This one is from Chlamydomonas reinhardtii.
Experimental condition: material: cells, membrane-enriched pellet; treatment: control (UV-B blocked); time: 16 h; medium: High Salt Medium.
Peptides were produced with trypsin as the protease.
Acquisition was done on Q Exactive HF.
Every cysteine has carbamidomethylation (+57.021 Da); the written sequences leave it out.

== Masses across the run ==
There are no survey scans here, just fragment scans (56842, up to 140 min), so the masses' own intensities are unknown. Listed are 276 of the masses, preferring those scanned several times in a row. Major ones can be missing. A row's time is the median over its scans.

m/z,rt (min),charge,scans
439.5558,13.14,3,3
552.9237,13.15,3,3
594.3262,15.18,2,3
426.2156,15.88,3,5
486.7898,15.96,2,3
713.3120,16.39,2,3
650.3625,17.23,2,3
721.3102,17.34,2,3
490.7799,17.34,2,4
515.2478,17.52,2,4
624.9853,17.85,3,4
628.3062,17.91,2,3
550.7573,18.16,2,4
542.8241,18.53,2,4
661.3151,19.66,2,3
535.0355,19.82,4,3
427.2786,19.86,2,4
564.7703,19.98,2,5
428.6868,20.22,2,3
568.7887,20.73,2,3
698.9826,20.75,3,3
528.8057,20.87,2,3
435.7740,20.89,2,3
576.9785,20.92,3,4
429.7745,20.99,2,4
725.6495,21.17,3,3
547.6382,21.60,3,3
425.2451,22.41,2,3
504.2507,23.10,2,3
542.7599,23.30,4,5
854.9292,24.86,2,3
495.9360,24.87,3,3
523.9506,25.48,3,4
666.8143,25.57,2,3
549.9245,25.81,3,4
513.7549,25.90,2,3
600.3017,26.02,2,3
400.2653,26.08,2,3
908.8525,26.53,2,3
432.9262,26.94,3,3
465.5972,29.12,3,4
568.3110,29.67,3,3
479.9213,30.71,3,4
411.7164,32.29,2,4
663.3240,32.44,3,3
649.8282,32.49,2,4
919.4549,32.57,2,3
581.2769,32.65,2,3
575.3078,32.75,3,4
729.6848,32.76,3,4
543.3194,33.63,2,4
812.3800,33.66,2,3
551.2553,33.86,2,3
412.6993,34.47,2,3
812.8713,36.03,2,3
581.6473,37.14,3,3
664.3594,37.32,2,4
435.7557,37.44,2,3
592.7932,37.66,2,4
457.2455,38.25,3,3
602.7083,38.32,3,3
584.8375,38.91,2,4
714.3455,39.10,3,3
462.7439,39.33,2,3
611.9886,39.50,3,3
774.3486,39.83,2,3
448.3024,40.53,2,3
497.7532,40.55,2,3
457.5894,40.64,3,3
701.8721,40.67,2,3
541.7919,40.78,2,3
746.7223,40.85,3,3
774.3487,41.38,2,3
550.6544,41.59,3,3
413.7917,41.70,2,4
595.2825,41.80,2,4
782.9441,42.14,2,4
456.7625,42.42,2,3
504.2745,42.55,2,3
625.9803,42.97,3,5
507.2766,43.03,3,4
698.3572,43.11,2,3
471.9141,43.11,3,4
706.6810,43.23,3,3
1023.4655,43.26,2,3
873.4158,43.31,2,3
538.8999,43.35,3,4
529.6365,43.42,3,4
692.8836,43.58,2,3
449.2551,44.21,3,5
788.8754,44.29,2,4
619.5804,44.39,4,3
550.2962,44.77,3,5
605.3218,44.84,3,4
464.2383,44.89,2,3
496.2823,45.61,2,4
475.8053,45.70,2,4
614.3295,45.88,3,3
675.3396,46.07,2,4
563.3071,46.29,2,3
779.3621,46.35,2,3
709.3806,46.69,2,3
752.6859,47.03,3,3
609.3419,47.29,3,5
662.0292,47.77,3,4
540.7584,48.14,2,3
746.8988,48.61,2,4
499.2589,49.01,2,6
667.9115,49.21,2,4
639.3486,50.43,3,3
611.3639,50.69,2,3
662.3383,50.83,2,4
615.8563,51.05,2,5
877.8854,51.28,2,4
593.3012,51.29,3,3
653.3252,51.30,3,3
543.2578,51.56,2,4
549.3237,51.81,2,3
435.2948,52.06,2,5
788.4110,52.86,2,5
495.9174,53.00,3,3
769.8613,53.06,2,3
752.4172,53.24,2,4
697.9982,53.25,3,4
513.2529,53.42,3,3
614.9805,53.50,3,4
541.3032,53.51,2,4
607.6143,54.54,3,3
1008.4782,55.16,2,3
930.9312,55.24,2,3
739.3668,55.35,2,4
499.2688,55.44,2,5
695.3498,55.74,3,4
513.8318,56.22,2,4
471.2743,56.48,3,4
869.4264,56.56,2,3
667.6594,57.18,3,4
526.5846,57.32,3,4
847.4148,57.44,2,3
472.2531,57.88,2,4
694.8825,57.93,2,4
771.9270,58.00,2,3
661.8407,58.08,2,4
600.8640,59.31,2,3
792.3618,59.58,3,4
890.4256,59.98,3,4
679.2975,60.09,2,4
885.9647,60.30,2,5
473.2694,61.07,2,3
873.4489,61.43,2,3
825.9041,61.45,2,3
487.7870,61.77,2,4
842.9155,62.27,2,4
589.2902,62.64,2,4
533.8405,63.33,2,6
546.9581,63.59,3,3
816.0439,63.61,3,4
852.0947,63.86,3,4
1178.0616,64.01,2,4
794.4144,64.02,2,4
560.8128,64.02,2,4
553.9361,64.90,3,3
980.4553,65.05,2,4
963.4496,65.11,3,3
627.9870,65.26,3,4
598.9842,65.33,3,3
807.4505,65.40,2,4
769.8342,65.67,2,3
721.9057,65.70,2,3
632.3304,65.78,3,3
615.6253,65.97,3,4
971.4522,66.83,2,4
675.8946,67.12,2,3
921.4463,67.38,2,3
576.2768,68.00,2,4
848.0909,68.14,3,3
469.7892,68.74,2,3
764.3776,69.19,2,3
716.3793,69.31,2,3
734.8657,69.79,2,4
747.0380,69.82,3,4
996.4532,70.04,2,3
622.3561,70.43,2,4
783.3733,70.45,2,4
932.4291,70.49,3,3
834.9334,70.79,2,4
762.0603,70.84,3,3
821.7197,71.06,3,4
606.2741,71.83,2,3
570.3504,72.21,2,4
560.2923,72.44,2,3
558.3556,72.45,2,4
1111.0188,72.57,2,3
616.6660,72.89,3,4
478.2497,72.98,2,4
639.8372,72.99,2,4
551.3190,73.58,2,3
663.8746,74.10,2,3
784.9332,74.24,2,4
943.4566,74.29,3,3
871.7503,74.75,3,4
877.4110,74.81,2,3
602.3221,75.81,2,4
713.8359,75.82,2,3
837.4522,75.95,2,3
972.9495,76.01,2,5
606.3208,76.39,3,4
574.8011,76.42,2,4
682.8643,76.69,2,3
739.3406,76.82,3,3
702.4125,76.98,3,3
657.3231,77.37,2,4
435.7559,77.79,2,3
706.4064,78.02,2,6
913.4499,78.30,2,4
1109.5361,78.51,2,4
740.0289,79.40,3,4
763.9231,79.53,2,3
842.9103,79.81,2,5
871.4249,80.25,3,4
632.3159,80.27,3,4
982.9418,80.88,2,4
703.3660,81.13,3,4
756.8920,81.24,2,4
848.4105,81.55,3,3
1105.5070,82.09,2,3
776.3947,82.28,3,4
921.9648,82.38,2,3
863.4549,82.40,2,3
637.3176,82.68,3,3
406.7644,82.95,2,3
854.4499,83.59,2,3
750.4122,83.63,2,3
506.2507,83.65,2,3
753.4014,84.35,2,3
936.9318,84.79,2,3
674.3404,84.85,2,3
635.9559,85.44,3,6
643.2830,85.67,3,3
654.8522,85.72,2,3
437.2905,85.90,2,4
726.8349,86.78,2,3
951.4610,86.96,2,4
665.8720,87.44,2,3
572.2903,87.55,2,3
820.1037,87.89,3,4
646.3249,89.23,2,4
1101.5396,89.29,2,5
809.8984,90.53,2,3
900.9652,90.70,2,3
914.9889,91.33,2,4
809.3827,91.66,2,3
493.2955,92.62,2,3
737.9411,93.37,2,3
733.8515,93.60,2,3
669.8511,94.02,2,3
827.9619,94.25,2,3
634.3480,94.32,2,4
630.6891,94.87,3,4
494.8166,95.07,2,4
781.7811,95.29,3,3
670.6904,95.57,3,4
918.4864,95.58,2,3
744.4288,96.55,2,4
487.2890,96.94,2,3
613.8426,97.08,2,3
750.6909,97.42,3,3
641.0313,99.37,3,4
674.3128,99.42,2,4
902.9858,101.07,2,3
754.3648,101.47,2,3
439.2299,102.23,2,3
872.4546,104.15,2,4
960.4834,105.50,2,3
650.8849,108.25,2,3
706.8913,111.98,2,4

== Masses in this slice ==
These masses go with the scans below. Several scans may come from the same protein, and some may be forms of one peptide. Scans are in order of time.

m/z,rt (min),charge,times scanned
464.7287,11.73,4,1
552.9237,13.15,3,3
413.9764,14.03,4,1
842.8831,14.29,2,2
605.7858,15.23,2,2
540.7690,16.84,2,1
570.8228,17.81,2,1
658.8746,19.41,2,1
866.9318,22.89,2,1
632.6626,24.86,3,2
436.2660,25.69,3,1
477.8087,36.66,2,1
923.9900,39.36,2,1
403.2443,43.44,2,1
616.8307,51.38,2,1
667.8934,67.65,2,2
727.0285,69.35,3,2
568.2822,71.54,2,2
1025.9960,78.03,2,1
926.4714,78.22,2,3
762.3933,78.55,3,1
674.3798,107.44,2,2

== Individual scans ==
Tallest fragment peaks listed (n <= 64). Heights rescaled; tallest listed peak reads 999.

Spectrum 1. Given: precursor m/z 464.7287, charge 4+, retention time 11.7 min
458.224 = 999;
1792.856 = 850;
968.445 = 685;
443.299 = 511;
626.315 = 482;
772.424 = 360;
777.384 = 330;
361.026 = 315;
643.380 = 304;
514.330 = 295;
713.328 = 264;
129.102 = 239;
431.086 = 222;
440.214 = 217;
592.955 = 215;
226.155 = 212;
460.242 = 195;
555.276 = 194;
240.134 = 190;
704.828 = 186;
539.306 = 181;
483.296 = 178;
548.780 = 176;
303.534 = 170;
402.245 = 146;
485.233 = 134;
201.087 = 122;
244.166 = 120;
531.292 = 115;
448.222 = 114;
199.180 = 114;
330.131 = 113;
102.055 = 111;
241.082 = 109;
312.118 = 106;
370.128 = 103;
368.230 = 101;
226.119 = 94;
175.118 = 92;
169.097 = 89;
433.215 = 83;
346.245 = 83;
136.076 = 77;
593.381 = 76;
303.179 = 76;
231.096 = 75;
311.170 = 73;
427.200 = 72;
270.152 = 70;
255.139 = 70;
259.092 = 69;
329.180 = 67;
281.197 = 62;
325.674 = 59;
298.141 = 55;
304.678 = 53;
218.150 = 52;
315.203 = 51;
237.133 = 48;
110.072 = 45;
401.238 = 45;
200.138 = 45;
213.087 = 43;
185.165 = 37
Call: KAEEPAEEAEEEAPKAK (0.99)
From: Nop domain-containing protein (CHLRE_10g441400v5, A0A2K3DAI9)
Assignments:
102.055,E immonium
129.102,y1-H2O
200.138,b2
218.150,y2
298.141,internal EPA
311.170,b3-H2O
312.118,internal AEE-H2O
329.180,b3
330.131,internal AEE
346.245,y3
368.230,internal APKA
440.214,b4-H2O
443.299,y4
458.224,b4
514.330,y5
555.276,b5
626.315,b6
643.380,y6
772.424,y7

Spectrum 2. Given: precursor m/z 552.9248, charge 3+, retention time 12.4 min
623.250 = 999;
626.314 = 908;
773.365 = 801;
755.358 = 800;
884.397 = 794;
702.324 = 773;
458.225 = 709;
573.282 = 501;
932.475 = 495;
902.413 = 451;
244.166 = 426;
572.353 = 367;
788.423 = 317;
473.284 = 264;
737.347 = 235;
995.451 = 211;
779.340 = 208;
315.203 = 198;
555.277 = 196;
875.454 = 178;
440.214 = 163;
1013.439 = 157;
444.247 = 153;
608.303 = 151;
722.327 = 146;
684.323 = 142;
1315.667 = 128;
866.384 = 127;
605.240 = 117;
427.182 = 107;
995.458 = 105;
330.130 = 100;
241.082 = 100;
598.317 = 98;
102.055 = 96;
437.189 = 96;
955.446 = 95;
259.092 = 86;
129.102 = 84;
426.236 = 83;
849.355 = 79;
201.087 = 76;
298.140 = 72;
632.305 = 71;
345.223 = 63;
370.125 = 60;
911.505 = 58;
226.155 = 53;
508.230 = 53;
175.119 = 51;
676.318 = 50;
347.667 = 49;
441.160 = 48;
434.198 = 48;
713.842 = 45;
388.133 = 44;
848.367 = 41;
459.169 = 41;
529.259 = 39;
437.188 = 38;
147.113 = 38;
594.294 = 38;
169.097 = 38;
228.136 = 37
Compared with scan 1, the neutral mass is about 199.13 Da lighter. Shared peaks include scan 1's b4, b5 and b6. Moved by the same mass: that scan's y3 to 147.113 (y1 here), y4 to 244.166 (y2 here), y5 to 315.203 (y3 here), y6 to 444.247 (y4 here), y7 to 573.282 (y5 here).
Call: KAEEPAEEAEEEAPK (0.99)
From: Nop domain-containing protein (CHLRE_10g441400v5, A0A2K3DAI9)
Assignments:
102.055,E immonium
129.102,y1-H2O
147.113,y1
169.097,internal PA
201.087,internal AE
226.155,y2-H2O
241.082,internal EE-H2O
244.166,y2
259.092,internal EE
298.140,internal EPA
315.203,y3
330.130,internal AEE
370.125,internal EEE-H2O
388.133,internal EEE
426.236,y4-H2O
427.182,internal AEEP
440.214,b4-H2O
444.247,y4
458.225,b4
459.169,internal EEAE
555.277,b5
573.282,y5
598.317,a6
608.303,b6-H2O
626.314,b6
684.323,y6-H2O
702.324,y6
737.347,b7-H2O
755.358,b7
773.365,y7
866.384,b8-H2O
884.397,b8
902.413,y8
955.446,b9
1013.439,y9-H2O

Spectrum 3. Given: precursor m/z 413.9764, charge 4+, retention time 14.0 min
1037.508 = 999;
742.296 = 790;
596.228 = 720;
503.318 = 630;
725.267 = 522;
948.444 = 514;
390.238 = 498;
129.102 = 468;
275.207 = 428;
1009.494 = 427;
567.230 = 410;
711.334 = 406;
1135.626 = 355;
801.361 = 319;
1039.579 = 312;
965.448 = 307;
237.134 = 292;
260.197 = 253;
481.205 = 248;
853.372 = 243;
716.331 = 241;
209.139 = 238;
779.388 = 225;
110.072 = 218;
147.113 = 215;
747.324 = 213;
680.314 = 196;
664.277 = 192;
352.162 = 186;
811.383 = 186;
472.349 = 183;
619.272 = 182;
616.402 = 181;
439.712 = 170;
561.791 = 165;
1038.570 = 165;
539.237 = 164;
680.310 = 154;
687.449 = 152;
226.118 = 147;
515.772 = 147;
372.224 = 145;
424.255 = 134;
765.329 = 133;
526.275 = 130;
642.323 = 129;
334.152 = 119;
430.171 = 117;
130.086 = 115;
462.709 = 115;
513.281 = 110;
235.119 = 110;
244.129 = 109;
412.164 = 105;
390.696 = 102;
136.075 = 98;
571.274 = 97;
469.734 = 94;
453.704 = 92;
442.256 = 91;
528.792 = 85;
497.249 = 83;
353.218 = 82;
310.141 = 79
Call: HVDEDEKLALLDKK (0.99)
From: Nop domain-containing protein (CHLRE_10g441400v5, A0A2K3DAI9)
Assignments:
110.072,H immonium
129.102,y1-H2O
130.086,y1-NH3
147.113,y1
209.139,a2
237.134,b2
244.129,internal DK
275.207,y2
334.152,b3-H2O
352.162,b3
372.224,y3-H2O
390.238,y3
481.205,b4
503.318,y4
596.228,b5
616.402,y5
687.449,y6
725.267,b6
853.372,b7
948.444,b8-H2O
Another precursor seems to contribute: TPHEYHLVLK, charge 3, m/z 412.90; its peaks: y2 260.197, y4 472.349, b6 765.329, y8 1038.570, y9 1135.626

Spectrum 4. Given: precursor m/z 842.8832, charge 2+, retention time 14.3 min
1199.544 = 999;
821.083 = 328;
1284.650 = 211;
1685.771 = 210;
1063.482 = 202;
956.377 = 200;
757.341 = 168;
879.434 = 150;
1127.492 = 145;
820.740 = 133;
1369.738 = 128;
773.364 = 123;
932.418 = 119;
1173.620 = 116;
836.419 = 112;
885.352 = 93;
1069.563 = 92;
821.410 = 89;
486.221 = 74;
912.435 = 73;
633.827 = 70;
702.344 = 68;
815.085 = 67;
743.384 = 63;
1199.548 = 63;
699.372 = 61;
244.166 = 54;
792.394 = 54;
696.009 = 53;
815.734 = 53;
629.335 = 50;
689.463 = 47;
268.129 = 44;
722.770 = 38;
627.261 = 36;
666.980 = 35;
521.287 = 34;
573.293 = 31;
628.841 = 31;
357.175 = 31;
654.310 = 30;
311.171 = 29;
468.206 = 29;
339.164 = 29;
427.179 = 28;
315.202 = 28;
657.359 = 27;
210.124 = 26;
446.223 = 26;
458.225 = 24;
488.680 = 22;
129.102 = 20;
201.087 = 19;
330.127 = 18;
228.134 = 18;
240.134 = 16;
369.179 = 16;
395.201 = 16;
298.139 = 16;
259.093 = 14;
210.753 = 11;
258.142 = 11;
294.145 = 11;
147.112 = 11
Call: [Formyl]-KAEEPAEEAEEEAPK (0.45); or K[Formyl]AEEPAEEAEEEAPK (0.35)
From: Nop domain-containing protein (CHLRE_10g441400v5, A0A2K3DAI9)
Assignments (top candidate):
129.102,a1
147.112,y1
210.124,b2-H2O
228.134,b2
244.166,y2
298.139,internal EPA
315.202,y3
330.127,internal AEE
339.164,b3-H2O
357.175,b3
458.225,a4
468.206,b4-H2O
486.221,b4
573.293,y5
627.261,internal PAEEAE
654.310,b6
773.364,y7
1199.544,y11

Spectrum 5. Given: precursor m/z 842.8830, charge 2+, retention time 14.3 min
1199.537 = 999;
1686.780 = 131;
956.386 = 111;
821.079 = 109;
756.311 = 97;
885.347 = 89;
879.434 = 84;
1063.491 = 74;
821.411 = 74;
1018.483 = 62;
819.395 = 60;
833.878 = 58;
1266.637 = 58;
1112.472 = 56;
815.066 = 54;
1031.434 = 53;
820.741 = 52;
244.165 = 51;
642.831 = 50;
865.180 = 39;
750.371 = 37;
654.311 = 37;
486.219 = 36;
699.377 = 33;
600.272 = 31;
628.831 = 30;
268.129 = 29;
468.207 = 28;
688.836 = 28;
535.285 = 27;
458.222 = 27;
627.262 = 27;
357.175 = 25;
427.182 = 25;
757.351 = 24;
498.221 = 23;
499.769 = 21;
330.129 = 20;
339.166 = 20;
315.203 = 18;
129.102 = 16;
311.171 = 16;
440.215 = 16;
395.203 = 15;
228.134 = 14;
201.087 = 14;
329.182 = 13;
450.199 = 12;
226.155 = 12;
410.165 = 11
Against scan 2, this peptide measures about 28.00 Da heavier. Recurring here: that scan's y2 and y3. Shifted by that mass: scan 2's b4 to 486.219, b6 to 654.311.
Call: [Formyl]-KAEEPAEEAEEEAPK (0.55); or K[Formyl]AEEPAEEAEEEAPK (0.15)
From: Nop domain-containing protein (CHLRE_10g441400v5, A0A2K3DAI9), if the peptide is right
Assignments (top candidate):
129.102,a1
201.087,internal AE
226.155,y2-H2O
228.134,b2
244.165,y2
315.203,y3
329.182,a3
330.129,internal AEE
339.166,b3-H2O
357.175,b3
427.182,internal AEEP
458.222,a4
468.207,b4-H2O
486.219,b4
498.221,internal PAEEA
600.272,y11²⁺
627.262,internal PAEEAE
654.311,b6
756.311,y14-NH3²⁺
833.878,prec-H2O²⁺
1112.472,b10
1199.537,y11

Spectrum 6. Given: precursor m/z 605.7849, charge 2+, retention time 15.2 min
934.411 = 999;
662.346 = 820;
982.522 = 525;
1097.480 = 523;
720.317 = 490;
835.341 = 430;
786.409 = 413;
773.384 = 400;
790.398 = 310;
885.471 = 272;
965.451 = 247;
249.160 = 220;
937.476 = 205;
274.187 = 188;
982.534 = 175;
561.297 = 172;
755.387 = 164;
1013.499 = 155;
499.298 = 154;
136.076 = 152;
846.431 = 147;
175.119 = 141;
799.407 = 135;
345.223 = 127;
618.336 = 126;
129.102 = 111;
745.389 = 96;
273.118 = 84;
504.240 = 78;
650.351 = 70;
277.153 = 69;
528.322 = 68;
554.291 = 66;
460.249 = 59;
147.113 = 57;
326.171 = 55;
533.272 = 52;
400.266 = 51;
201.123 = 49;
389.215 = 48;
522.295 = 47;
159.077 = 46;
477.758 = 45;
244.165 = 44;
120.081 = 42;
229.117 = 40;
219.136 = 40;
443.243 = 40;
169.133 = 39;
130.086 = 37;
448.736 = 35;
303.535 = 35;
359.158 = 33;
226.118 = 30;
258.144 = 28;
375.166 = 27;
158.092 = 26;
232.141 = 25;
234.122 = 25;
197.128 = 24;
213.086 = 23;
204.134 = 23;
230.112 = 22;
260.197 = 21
Call: IYVDTDDDVR (0.99)
From: Uridine kinase (CHLRE_16g681850v5, A0A2K3CV13)
Assignments:
136.076,Y immonium
158.092,y1-NH3
175.119,y1
249.160,a2
274.187,y2
277.153,b2
389.215,y3
504.240,y4
720.317,y6
835.341,y7
934.411,y8
1097.480,y9

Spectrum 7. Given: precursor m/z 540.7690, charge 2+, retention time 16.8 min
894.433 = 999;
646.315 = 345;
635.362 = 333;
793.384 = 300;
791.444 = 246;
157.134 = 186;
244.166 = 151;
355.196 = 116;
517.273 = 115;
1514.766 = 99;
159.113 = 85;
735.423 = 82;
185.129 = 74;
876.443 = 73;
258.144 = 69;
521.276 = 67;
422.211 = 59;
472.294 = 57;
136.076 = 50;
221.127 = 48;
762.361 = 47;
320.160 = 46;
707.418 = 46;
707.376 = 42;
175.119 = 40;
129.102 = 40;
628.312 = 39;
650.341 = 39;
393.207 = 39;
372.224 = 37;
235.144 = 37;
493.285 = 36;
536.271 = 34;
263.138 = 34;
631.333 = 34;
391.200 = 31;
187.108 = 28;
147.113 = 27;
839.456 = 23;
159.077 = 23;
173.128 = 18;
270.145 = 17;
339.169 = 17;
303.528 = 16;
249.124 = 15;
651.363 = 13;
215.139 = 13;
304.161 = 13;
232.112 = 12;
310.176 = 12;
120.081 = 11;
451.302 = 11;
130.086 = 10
Call: SVTFENVER (0.99)
From: Ras-related protein YPTC6 (YPTC6, Q39572)
Assignments:
120.081,F immonium
159.113,a2
175.119,y1
187.108,b2
221.127,internal TF-CO
249.124,internal TF
270.145,b3-H2O
304.161,y2
517.273,y4
646.315,y5
793.384,y6
894.433,y7

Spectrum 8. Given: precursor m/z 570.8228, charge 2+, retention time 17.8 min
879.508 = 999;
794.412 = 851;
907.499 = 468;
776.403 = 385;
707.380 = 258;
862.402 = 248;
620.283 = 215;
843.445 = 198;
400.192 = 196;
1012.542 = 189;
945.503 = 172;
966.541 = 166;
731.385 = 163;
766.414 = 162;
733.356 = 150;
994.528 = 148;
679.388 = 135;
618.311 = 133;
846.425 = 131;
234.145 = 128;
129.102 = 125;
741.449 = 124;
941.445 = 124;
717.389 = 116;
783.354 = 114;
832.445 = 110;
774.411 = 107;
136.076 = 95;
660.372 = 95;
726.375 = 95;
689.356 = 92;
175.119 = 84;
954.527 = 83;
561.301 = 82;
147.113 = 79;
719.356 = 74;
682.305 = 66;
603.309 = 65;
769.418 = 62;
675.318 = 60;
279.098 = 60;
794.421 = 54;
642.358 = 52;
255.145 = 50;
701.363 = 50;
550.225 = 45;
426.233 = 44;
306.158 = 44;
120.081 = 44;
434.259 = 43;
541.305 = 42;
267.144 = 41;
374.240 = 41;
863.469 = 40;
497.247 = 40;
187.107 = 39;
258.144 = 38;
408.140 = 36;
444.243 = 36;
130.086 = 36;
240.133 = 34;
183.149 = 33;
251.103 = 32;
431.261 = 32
Call: [Formyl]-TNRPPLSLSK (0.80)
From: Large ribosomal subunit protein uL15/eL18 domain-containing protein (CHLRE_12g512600v5, A8IKZ2), if the peptide is right
Assignments:
129.102,y1-H2O
130.086,y1-NH3
147.113,y1
234.145,y2
400.192,b3
434.259,y4
497.247,b4
679.388,a6
707.380,b6
741.449,y7
766.414,a7
776.403,b7-H2O
794.412,b7
879.508,a8
907.499,b8
994.528,b9

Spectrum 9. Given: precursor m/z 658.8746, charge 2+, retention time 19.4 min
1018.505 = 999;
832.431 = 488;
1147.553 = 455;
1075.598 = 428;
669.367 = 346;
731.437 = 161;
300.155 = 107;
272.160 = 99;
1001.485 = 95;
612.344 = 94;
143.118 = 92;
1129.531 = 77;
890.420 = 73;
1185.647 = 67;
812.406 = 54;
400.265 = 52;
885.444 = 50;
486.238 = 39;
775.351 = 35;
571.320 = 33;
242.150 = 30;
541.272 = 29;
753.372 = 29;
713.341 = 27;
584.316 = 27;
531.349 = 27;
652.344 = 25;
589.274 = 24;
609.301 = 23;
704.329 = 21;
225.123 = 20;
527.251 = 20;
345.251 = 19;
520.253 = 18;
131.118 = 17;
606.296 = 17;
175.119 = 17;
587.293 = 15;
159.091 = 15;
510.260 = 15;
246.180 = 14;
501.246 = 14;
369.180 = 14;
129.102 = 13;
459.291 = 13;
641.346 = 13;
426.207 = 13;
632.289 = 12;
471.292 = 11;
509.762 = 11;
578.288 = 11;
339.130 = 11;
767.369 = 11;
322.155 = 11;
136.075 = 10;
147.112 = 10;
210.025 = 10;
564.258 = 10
Call: IQGSTVAESVVVK (0.99)
From: CCT-theta (CHLRE_03g168450v5, A8IF08)
Assignments:
129.102,y1-H2O
147.112,y1
225.123,b2-NH3
242.150,b2
246.180,y2
345.251,y3
369.180,b4-NH3
531.349,y5
731.437,y7
1075.598,y11
1185.647,y12-H2O

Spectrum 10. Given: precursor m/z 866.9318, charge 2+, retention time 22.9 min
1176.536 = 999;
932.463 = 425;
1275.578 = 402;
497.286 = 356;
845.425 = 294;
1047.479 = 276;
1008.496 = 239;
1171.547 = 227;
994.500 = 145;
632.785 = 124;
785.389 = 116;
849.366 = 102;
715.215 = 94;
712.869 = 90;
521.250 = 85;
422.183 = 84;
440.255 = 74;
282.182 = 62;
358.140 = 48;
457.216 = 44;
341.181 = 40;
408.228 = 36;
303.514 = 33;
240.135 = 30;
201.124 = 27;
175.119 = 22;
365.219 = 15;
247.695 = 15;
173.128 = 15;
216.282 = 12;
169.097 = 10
Call: VTVASVEDSPQVVCSR (0.99)
From: DJ-1/PfpI domain-containing protein (CHLRE_01g056331v5, A0A2K3E8F4)
Assignments:
173.128,a2
175.119,y1
201.124,b2
282.182,b3-H2O
422.183,y3
440.255,b5-H2O
521.250,y4
845.425,y7
932.463,y8
1047.479,y9
1176.536,y10

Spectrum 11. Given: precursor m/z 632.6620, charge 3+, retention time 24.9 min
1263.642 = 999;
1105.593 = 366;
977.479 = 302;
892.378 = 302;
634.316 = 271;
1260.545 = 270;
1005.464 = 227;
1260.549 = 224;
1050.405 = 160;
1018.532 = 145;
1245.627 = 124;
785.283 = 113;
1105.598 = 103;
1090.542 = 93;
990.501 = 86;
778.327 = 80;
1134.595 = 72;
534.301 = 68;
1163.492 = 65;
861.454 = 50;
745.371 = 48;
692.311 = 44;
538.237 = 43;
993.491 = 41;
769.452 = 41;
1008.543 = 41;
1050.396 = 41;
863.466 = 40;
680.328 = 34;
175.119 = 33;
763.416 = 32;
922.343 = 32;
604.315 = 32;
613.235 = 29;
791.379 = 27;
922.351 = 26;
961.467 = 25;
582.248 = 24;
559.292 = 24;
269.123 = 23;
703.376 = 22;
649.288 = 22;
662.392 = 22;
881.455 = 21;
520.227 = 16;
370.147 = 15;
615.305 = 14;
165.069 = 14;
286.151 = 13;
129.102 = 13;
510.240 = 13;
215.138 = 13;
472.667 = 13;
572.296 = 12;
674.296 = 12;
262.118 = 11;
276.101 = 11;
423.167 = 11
Call: [Formyl]-HFGPAPGVPGSTTKPYVR (0.35)
From: Large ribosomal subunit protein uL15/eL18 domain-containing protein (CHLRE_12g512600v5, A8IKZ2), if the peptide is right
Assignments:
175.119,y1
370.147,b3
510.240,a5
520.227,b5-H2O
534.301,y4
538.237,b5
662.392,y5
674.296,b7-H2O
692.311,b7
791.379,b8
1008.543,y9
1105.598,y10

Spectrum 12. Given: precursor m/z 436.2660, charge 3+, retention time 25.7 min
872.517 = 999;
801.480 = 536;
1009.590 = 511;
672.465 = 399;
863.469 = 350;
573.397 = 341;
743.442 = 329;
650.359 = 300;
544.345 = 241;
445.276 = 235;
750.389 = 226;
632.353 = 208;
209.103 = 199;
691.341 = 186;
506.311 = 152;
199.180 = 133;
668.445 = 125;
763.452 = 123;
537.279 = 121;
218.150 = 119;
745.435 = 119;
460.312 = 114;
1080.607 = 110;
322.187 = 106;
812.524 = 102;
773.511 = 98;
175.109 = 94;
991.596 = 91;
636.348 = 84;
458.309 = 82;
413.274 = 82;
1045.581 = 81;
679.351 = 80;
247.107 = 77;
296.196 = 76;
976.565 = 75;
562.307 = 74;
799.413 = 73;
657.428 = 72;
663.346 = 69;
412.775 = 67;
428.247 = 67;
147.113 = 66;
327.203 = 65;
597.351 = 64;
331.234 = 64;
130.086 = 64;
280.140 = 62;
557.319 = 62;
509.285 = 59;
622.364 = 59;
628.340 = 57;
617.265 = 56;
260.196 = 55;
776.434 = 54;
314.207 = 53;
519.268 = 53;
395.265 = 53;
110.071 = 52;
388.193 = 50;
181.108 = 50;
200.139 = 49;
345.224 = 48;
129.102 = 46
Call: LIAHAGSLVNLAK (0.99)
From: Nop domain-containing protein (CHLRE_10g441400v5, A0A2K3DAI9)
Assignments:
110.071,H immonium
129.102,y1-H2O
130.086,y1-NH3
147.113,y1
181.108,internal AH-CO
199.180,a2
200.139,y2-H2O
209.103,internal AH
218.150,y2
280.140,internal AHA
314.207,y3-NH3
322.187,internal IAH
327.203,internal LVN
331.234,y3
428.247,y4-NH3
445.276,y4
506.311,b5
544.345,y5
597.351,y12²⁺
622.364,a7
632.353,b7-H2O
650.359,b7
657.428,y6
745.435,b8-H2O
763.452,b8
801.480,y8
872.517,y9
976.565,b10
1009.590,y10
1080.607,y11

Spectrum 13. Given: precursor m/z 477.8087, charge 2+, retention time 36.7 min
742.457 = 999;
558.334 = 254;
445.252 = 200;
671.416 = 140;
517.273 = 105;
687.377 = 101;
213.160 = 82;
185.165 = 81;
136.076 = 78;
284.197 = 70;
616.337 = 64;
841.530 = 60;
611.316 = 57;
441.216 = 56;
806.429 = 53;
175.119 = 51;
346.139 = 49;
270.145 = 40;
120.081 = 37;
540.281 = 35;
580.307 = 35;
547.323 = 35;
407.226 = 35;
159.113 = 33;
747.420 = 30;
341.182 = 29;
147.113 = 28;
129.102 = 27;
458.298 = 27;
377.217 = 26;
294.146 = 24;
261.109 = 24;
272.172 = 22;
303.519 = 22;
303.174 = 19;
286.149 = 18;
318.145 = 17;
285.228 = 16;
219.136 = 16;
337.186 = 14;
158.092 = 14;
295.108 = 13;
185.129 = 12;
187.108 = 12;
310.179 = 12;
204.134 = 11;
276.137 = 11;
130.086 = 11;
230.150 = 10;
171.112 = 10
Call: IVALLAAAGR (0.99)
From: Uncharacterized protein (CHLRE_03g177350v5, A8IDT3)
Assignments:
158.092,y1-NH3
171.112,internal VA
175.119,y1
185.129,internal AL
185.165,a2
213.160,b2
284.197,b3
286.149,y3-NH3
303.174,y3
445.252,y5
558.334,y6
671.416,y7
742.457,y8
841.530,y9

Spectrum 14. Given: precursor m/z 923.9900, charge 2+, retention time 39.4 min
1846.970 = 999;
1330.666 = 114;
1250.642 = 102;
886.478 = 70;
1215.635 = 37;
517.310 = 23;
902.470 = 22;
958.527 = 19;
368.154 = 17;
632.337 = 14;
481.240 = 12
Call: [Gln->pyro-Glu]-QQQIVPIRGPDDTAGIR (0.90)
From: Methionine aminopeptidase (CHLRE_06g279750v5, A8J1Z0)
Assignments:
368.154,b3
481.240,b4
517.310,y5
632.337,y6
1215.635,b11
1250.642,y12-NH3
1330.666,b12
1846.970,prec

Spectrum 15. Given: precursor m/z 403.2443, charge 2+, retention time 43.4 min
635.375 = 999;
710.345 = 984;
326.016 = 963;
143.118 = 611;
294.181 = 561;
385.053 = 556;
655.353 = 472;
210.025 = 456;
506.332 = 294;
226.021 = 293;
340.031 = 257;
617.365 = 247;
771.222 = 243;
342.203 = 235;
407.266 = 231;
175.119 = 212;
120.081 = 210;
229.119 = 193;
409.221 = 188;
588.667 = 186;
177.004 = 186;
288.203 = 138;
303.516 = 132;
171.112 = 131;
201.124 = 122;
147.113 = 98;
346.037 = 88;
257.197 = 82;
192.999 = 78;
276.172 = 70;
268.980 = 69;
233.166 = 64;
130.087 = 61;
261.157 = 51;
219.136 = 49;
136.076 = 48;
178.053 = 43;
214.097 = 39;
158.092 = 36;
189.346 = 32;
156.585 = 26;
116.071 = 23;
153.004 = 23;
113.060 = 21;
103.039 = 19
Call: GIEVLFK (0.99)
From: Uncharacterized protein (CHLRE_03g177350v5, A8IDT3)
Assignments:
120.081,F immonium
130.087,y1-NH3
143.118,a2
147.113,y1
171.112,b2
276.172,y2-H2O
294.181,y2
342.203,internal IEV
407.266,y3
506.332,y4
617.365,y5-H2O
635.375,y5

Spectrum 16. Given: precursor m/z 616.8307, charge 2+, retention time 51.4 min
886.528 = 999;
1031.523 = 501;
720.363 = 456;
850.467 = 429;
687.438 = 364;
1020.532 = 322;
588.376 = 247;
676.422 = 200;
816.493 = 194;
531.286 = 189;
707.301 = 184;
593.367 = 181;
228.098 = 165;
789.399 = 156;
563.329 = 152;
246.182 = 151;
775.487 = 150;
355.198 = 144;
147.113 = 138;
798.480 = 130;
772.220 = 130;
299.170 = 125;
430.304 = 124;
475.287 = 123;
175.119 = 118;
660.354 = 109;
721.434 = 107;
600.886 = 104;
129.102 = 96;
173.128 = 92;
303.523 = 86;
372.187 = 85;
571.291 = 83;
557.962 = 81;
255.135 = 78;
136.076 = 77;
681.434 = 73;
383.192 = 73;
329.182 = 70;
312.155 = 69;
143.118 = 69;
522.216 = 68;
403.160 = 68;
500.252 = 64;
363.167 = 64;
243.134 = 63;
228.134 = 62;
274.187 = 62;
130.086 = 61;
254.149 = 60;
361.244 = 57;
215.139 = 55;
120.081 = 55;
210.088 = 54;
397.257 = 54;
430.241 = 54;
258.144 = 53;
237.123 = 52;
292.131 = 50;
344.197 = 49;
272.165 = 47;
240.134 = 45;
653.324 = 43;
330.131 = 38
Call: [Gln->pyro-Glu]-QTGLEQYAIVK (0.99)
From: CCT-theta (CHLRE_03g168450v5, A8IF08)
Assignments:
129.102,y1-H2O
130.086,y1-NH3
136.076,Y immonium
147.113,y1
246.182,y2
355.198,a4
383.192,b4
430.304,y4
593.367,y5
721.434,y6
850.467,y7
Another precursor seems to contribute: ASSVAQVLNTLK, charge 2, m/z 615.86; its peaks: y3 361.244, y4 475.287, y5 588.376, y6 687.438

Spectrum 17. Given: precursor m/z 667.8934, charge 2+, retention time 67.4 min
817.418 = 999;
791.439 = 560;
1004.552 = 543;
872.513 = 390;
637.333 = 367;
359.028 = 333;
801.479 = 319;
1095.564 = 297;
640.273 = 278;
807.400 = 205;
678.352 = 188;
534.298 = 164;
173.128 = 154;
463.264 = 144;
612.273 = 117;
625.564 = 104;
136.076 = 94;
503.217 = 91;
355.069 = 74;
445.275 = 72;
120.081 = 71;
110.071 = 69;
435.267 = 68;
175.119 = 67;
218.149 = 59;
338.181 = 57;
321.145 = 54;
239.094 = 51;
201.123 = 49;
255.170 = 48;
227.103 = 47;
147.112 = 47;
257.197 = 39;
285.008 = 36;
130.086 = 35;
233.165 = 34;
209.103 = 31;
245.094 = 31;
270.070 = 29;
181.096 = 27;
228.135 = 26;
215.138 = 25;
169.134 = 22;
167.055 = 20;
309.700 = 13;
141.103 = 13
Against scan 12, this peptide measures about 28.00 Da heavier. The peaks in common include scan 12's y1, y2, y4, y8 and y9. Moved by the same mass: scan 12's b5 to 534.298, b7 to 678.352, b8 to 791.439, b10 to 1004.552.
Call: [Formyl]-LIAHAGSLVNLAK (0.90)
From: Nop domain-containing protein (CHLRE_10g441400v5, A0A2K3DAI9)
Assignments:
110.071,H immonium
130.086,y1-NH3
147.112,y1
201.123,y2-NH3
209.103,internal AH
218.149,y2
228.135,internal NL
255.170,b2
435.267,a4
445.275,y4
463.264,b4
534.298,b5
678.352,b7
791.439,b8
801.479,y8
872.513,y9
1004.552,b10

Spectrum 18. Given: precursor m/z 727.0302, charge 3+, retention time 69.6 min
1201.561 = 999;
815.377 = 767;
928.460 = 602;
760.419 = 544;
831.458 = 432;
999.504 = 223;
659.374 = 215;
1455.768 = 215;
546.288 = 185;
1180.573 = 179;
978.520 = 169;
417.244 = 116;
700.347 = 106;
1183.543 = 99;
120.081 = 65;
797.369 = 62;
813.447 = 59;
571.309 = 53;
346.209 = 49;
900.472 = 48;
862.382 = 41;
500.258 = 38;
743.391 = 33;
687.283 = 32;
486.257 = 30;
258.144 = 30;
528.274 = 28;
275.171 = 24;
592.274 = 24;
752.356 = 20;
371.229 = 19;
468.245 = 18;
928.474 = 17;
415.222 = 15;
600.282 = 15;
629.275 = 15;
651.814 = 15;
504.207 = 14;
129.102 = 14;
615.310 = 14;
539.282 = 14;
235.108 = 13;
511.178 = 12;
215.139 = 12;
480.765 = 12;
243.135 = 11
Call: KLEEAEDLASDFATLEAAQK (0.99)
From: Nop domain-containing protein (CHLRE_10g441400v5, A0A2K3DAI9)
Assignments:
120.081,F immonium
129.102,y1-H2O
215.139,internal TL
243.135,internal LE
258.144,y2-NH3
275.171,y2
346.209,y3
371.229,b3
415.222,internal ATLE
417.244,y4
480.765,y9-H2O²⁺
500.258,b9²⁺
528.274,y5-H2O
546.288,y5
571.309,b5
592.274,b11-H2O²⁺
659.374,y6
700.347,b6
743.391,y7-NH3
752.356,b14-NH3²⁺
760.419,y7
797.369,b7-H2O
813.447,y8-H2O
815.377,b7
831.458,y8
900.472,a8
928.460,b8
978.520,y9
999.504,b9
1180.573,y11
1183.543,b11-H2O
1201.561,b11

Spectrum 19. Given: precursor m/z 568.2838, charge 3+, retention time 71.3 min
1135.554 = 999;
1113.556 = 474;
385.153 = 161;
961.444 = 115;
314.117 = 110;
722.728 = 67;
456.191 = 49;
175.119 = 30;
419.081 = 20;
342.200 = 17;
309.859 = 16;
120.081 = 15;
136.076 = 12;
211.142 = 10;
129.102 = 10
Call: unassigned

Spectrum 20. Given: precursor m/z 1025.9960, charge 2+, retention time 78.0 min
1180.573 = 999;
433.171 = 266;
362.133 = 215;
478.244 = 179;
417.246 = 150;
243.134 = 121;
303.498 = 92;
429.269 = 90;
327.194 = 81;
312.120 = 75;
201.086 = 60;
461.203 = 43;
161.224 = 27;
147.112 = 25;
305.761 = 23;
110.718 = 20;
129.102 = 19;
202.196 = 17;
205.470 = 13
Against scan 18, this peptide measures about 128.09 Da lighter. Shared peaks include scan 18's y4 and y11. Shifted by that mass: that scan's b3 to 243.134 (b2 here).
Call: LEEAEDLASDFATLEAAQK (0.60)
From: Nop domain-containing protein (CHLRE_10g441400v5, A0A2K3DAI9), if the peptide is right
Assignments:
129.102,y1-H2O
147.112,y1
201.086,internal EA
243.134,b2
417.246,y4
1180.573,y11

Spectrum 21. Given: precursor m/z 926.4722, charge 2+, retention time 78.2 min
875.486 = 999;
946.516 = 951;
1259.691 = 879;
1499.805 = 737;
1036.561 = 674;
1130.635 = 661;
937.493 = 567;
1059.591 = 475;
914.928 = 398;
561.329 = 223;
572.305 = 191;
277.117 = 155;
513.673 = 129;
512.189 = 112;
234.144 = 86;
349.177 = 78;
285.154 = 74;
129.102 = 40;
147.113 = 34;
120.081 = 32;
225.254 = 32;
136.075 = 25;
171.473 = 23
Call: FENTTEALAAATALVDSK (0.99)
From: Nop domain-containing protein (CHLRE_10g441400v5, A0A2K3DAI9)
Assignments:
120.081,F immonium
129.102,y1-H2O
147.113,y1
234.144,y2
277.117,b2
349.177,y3
561.329,y5
875.486,y9
946.516,y10
1059.591,y11
1130.635,y12
1259.691,y13

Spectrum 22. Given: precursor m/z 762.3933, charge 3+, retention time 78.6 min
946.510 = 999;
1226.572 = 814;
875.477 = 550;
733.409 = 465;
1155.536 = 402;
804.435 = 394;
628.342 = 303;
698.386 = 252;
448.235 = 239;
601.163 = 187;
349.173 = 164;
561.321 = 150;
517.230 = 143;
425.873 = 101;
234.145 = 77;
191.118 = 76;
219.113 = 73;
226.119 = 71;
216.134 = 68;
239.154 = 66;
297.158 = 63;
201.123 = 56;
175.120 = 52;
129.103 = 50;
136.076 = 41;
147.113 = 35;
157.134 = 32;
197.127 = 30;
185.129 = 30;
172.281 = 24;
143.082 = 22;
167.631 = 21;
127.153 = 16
Relative to scan 21, the neutral mass is about 433.23 Da heavier. The peaks in common include scan 21's y1, y2, y3, y5, y9 and y10.
Call: AFSKFENTTEALAAATALVDSK (0.99)
From: Nop domain-containing protein (CHLRE_10g441400v5, A0A2K3DAI9)
Assignments:
129.103,y1-H2O
143.082,internal AA
147.113,y1
157.134,internal AL-CO
185.129,internal AL
191.118,a2
216.134,y2-H2O
219.113,b2
234.145,y2
349.173,y3
448.235,y4
561.321,y5
733.409,y7
804.435,y8
875.477,y9
946.510,y10
1155.536,b10
1226.572,b11

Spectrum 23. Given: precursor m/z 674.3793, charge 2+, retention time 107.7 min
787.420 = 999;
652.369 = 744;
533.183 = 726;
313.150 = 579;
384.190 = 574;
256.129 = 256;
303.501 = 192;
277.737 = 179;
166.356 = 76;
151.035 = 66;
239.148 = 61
Call: [Formyl]-GAVGALLVYDITK (0.30)
From: Ras-related protein YPTC6 (YPTC6, Q39572), if the peptide is right
Assignments:
256.129,b3
313.150,b4
384.190,b5

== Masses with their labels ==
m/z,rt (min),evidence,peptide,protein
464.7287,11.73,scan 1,KAEEPAEEAEEEAPKAK,Nop domain-containing protein (A0A2K3DAI9)
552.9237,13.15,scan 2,KAEEPAEEAEEEAPK,Nop domain-containing protein (A0A2K3DAI9)
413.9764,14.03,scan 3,HVDEDEKLALLDKK,Nop domain-containing protein (A0A2K3DAI9)
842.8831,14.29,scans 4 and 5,[Formyl]-KAEEPAEEAEEEAPK (uncertain),"Nop domain-containing protein (A0A2K3DAI9), if the peptide is right"
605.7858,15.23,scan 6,IYVDTDDDVR,Uridine kinase (A0A2K3CV13)
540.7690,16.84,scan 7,SVTFENVER,YPTC6
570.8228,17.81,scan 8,[Formyl]-TNRPPLSLSK (uncertain),"Large ribosomal subunit protein uL15/eL18 domain-containing protein (A8IKZ2), if the peptide is right"
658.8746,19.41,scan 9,IQGSTVAESVVVK,CCT-theta (A8IF08)
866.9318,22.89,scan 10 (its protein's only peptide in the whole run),VTVASVEDSPQVVCSR,DJ-1/PfpI domain-containing protein (A0A2K3E8F4) (rests on one peptide)
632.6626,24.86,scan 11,[Formyl]-HFGPAPGVPGSTTKPYVR (only a guess),"Large ribosomal subunit protein uL15/eL18 domain-containing protein (A8IKZ2), if the peptide is right"
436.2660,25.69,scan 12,LIAHAGSLVNLAK,Nop domain-containing protein (A0A2K3DAI9)
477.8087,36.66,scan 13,IVALLAAAGR,Uncharacterized protein (A8IDT3)
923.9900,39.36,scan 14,[Gln->pyro-Glu]-QQQIVPIRGPDDTAGIR,Methionine aminopeptidase (A8J1Z0)
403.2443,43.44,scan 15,GIEVLFK,Uncharacterized protein (A8IDT3)
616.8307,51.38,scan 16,[Gln->pyro-Glu]-QTGLEQYAIVK,CCT-theta (A8IF08)
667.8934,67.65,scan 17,[Formyl]-LIAHAGSLVNLAK,Nop domain-containing protein (A0A2K3DAI9)
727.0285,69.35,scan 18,KLEEAEDLASDFATLEAAQK,Nop domain-containing protein (A0A2K3DAI9)
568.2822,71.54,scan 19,unlabelled,-
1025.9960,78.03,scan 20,LEEAEDLASDFATLEAAQK (uncertain),"Nop domain-containing protein (A0A2K3DAI9), if the peptide is right"
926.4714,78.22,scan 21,FENTTEALAAATALVDSK,Nop domain-containing protein (A0A2K3DAI9)
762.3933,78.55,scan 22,AFSKFENTTEALAAATALVDSK,Nop domain-containing protein (A0A2K3DAI9)
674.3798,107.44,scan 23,[Formyl]-GAVGALLVYDITK (only a guess),"YPTC6, if the peptide is right"

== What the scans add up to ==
- Scans 1, 2, 3, 4, 12, 17, 18, 21 and 22: 7 peptides of Nop domain-containing protein (CHLRE_10g441400v5, A0A2K3DAI9). These scans cover residues 21-40, 46-67, 79-92, 297-309 and 455-471 of its 508 residues. Scans 5 and 20 may belong here too.
- Scans 9 and 16: 2 peptides of CCT-theta (CHLRE_03g168450v5, A8IF08). These scans cover residues 208-220 and 431-441 of its 544 residues.
- Scans 13 and 15: 2 peptides of Uncharacterized protein (CHLRE_03g177350v5, A8IDT3). These scans cover residues 103-112 and 341-347 of its 392 residues.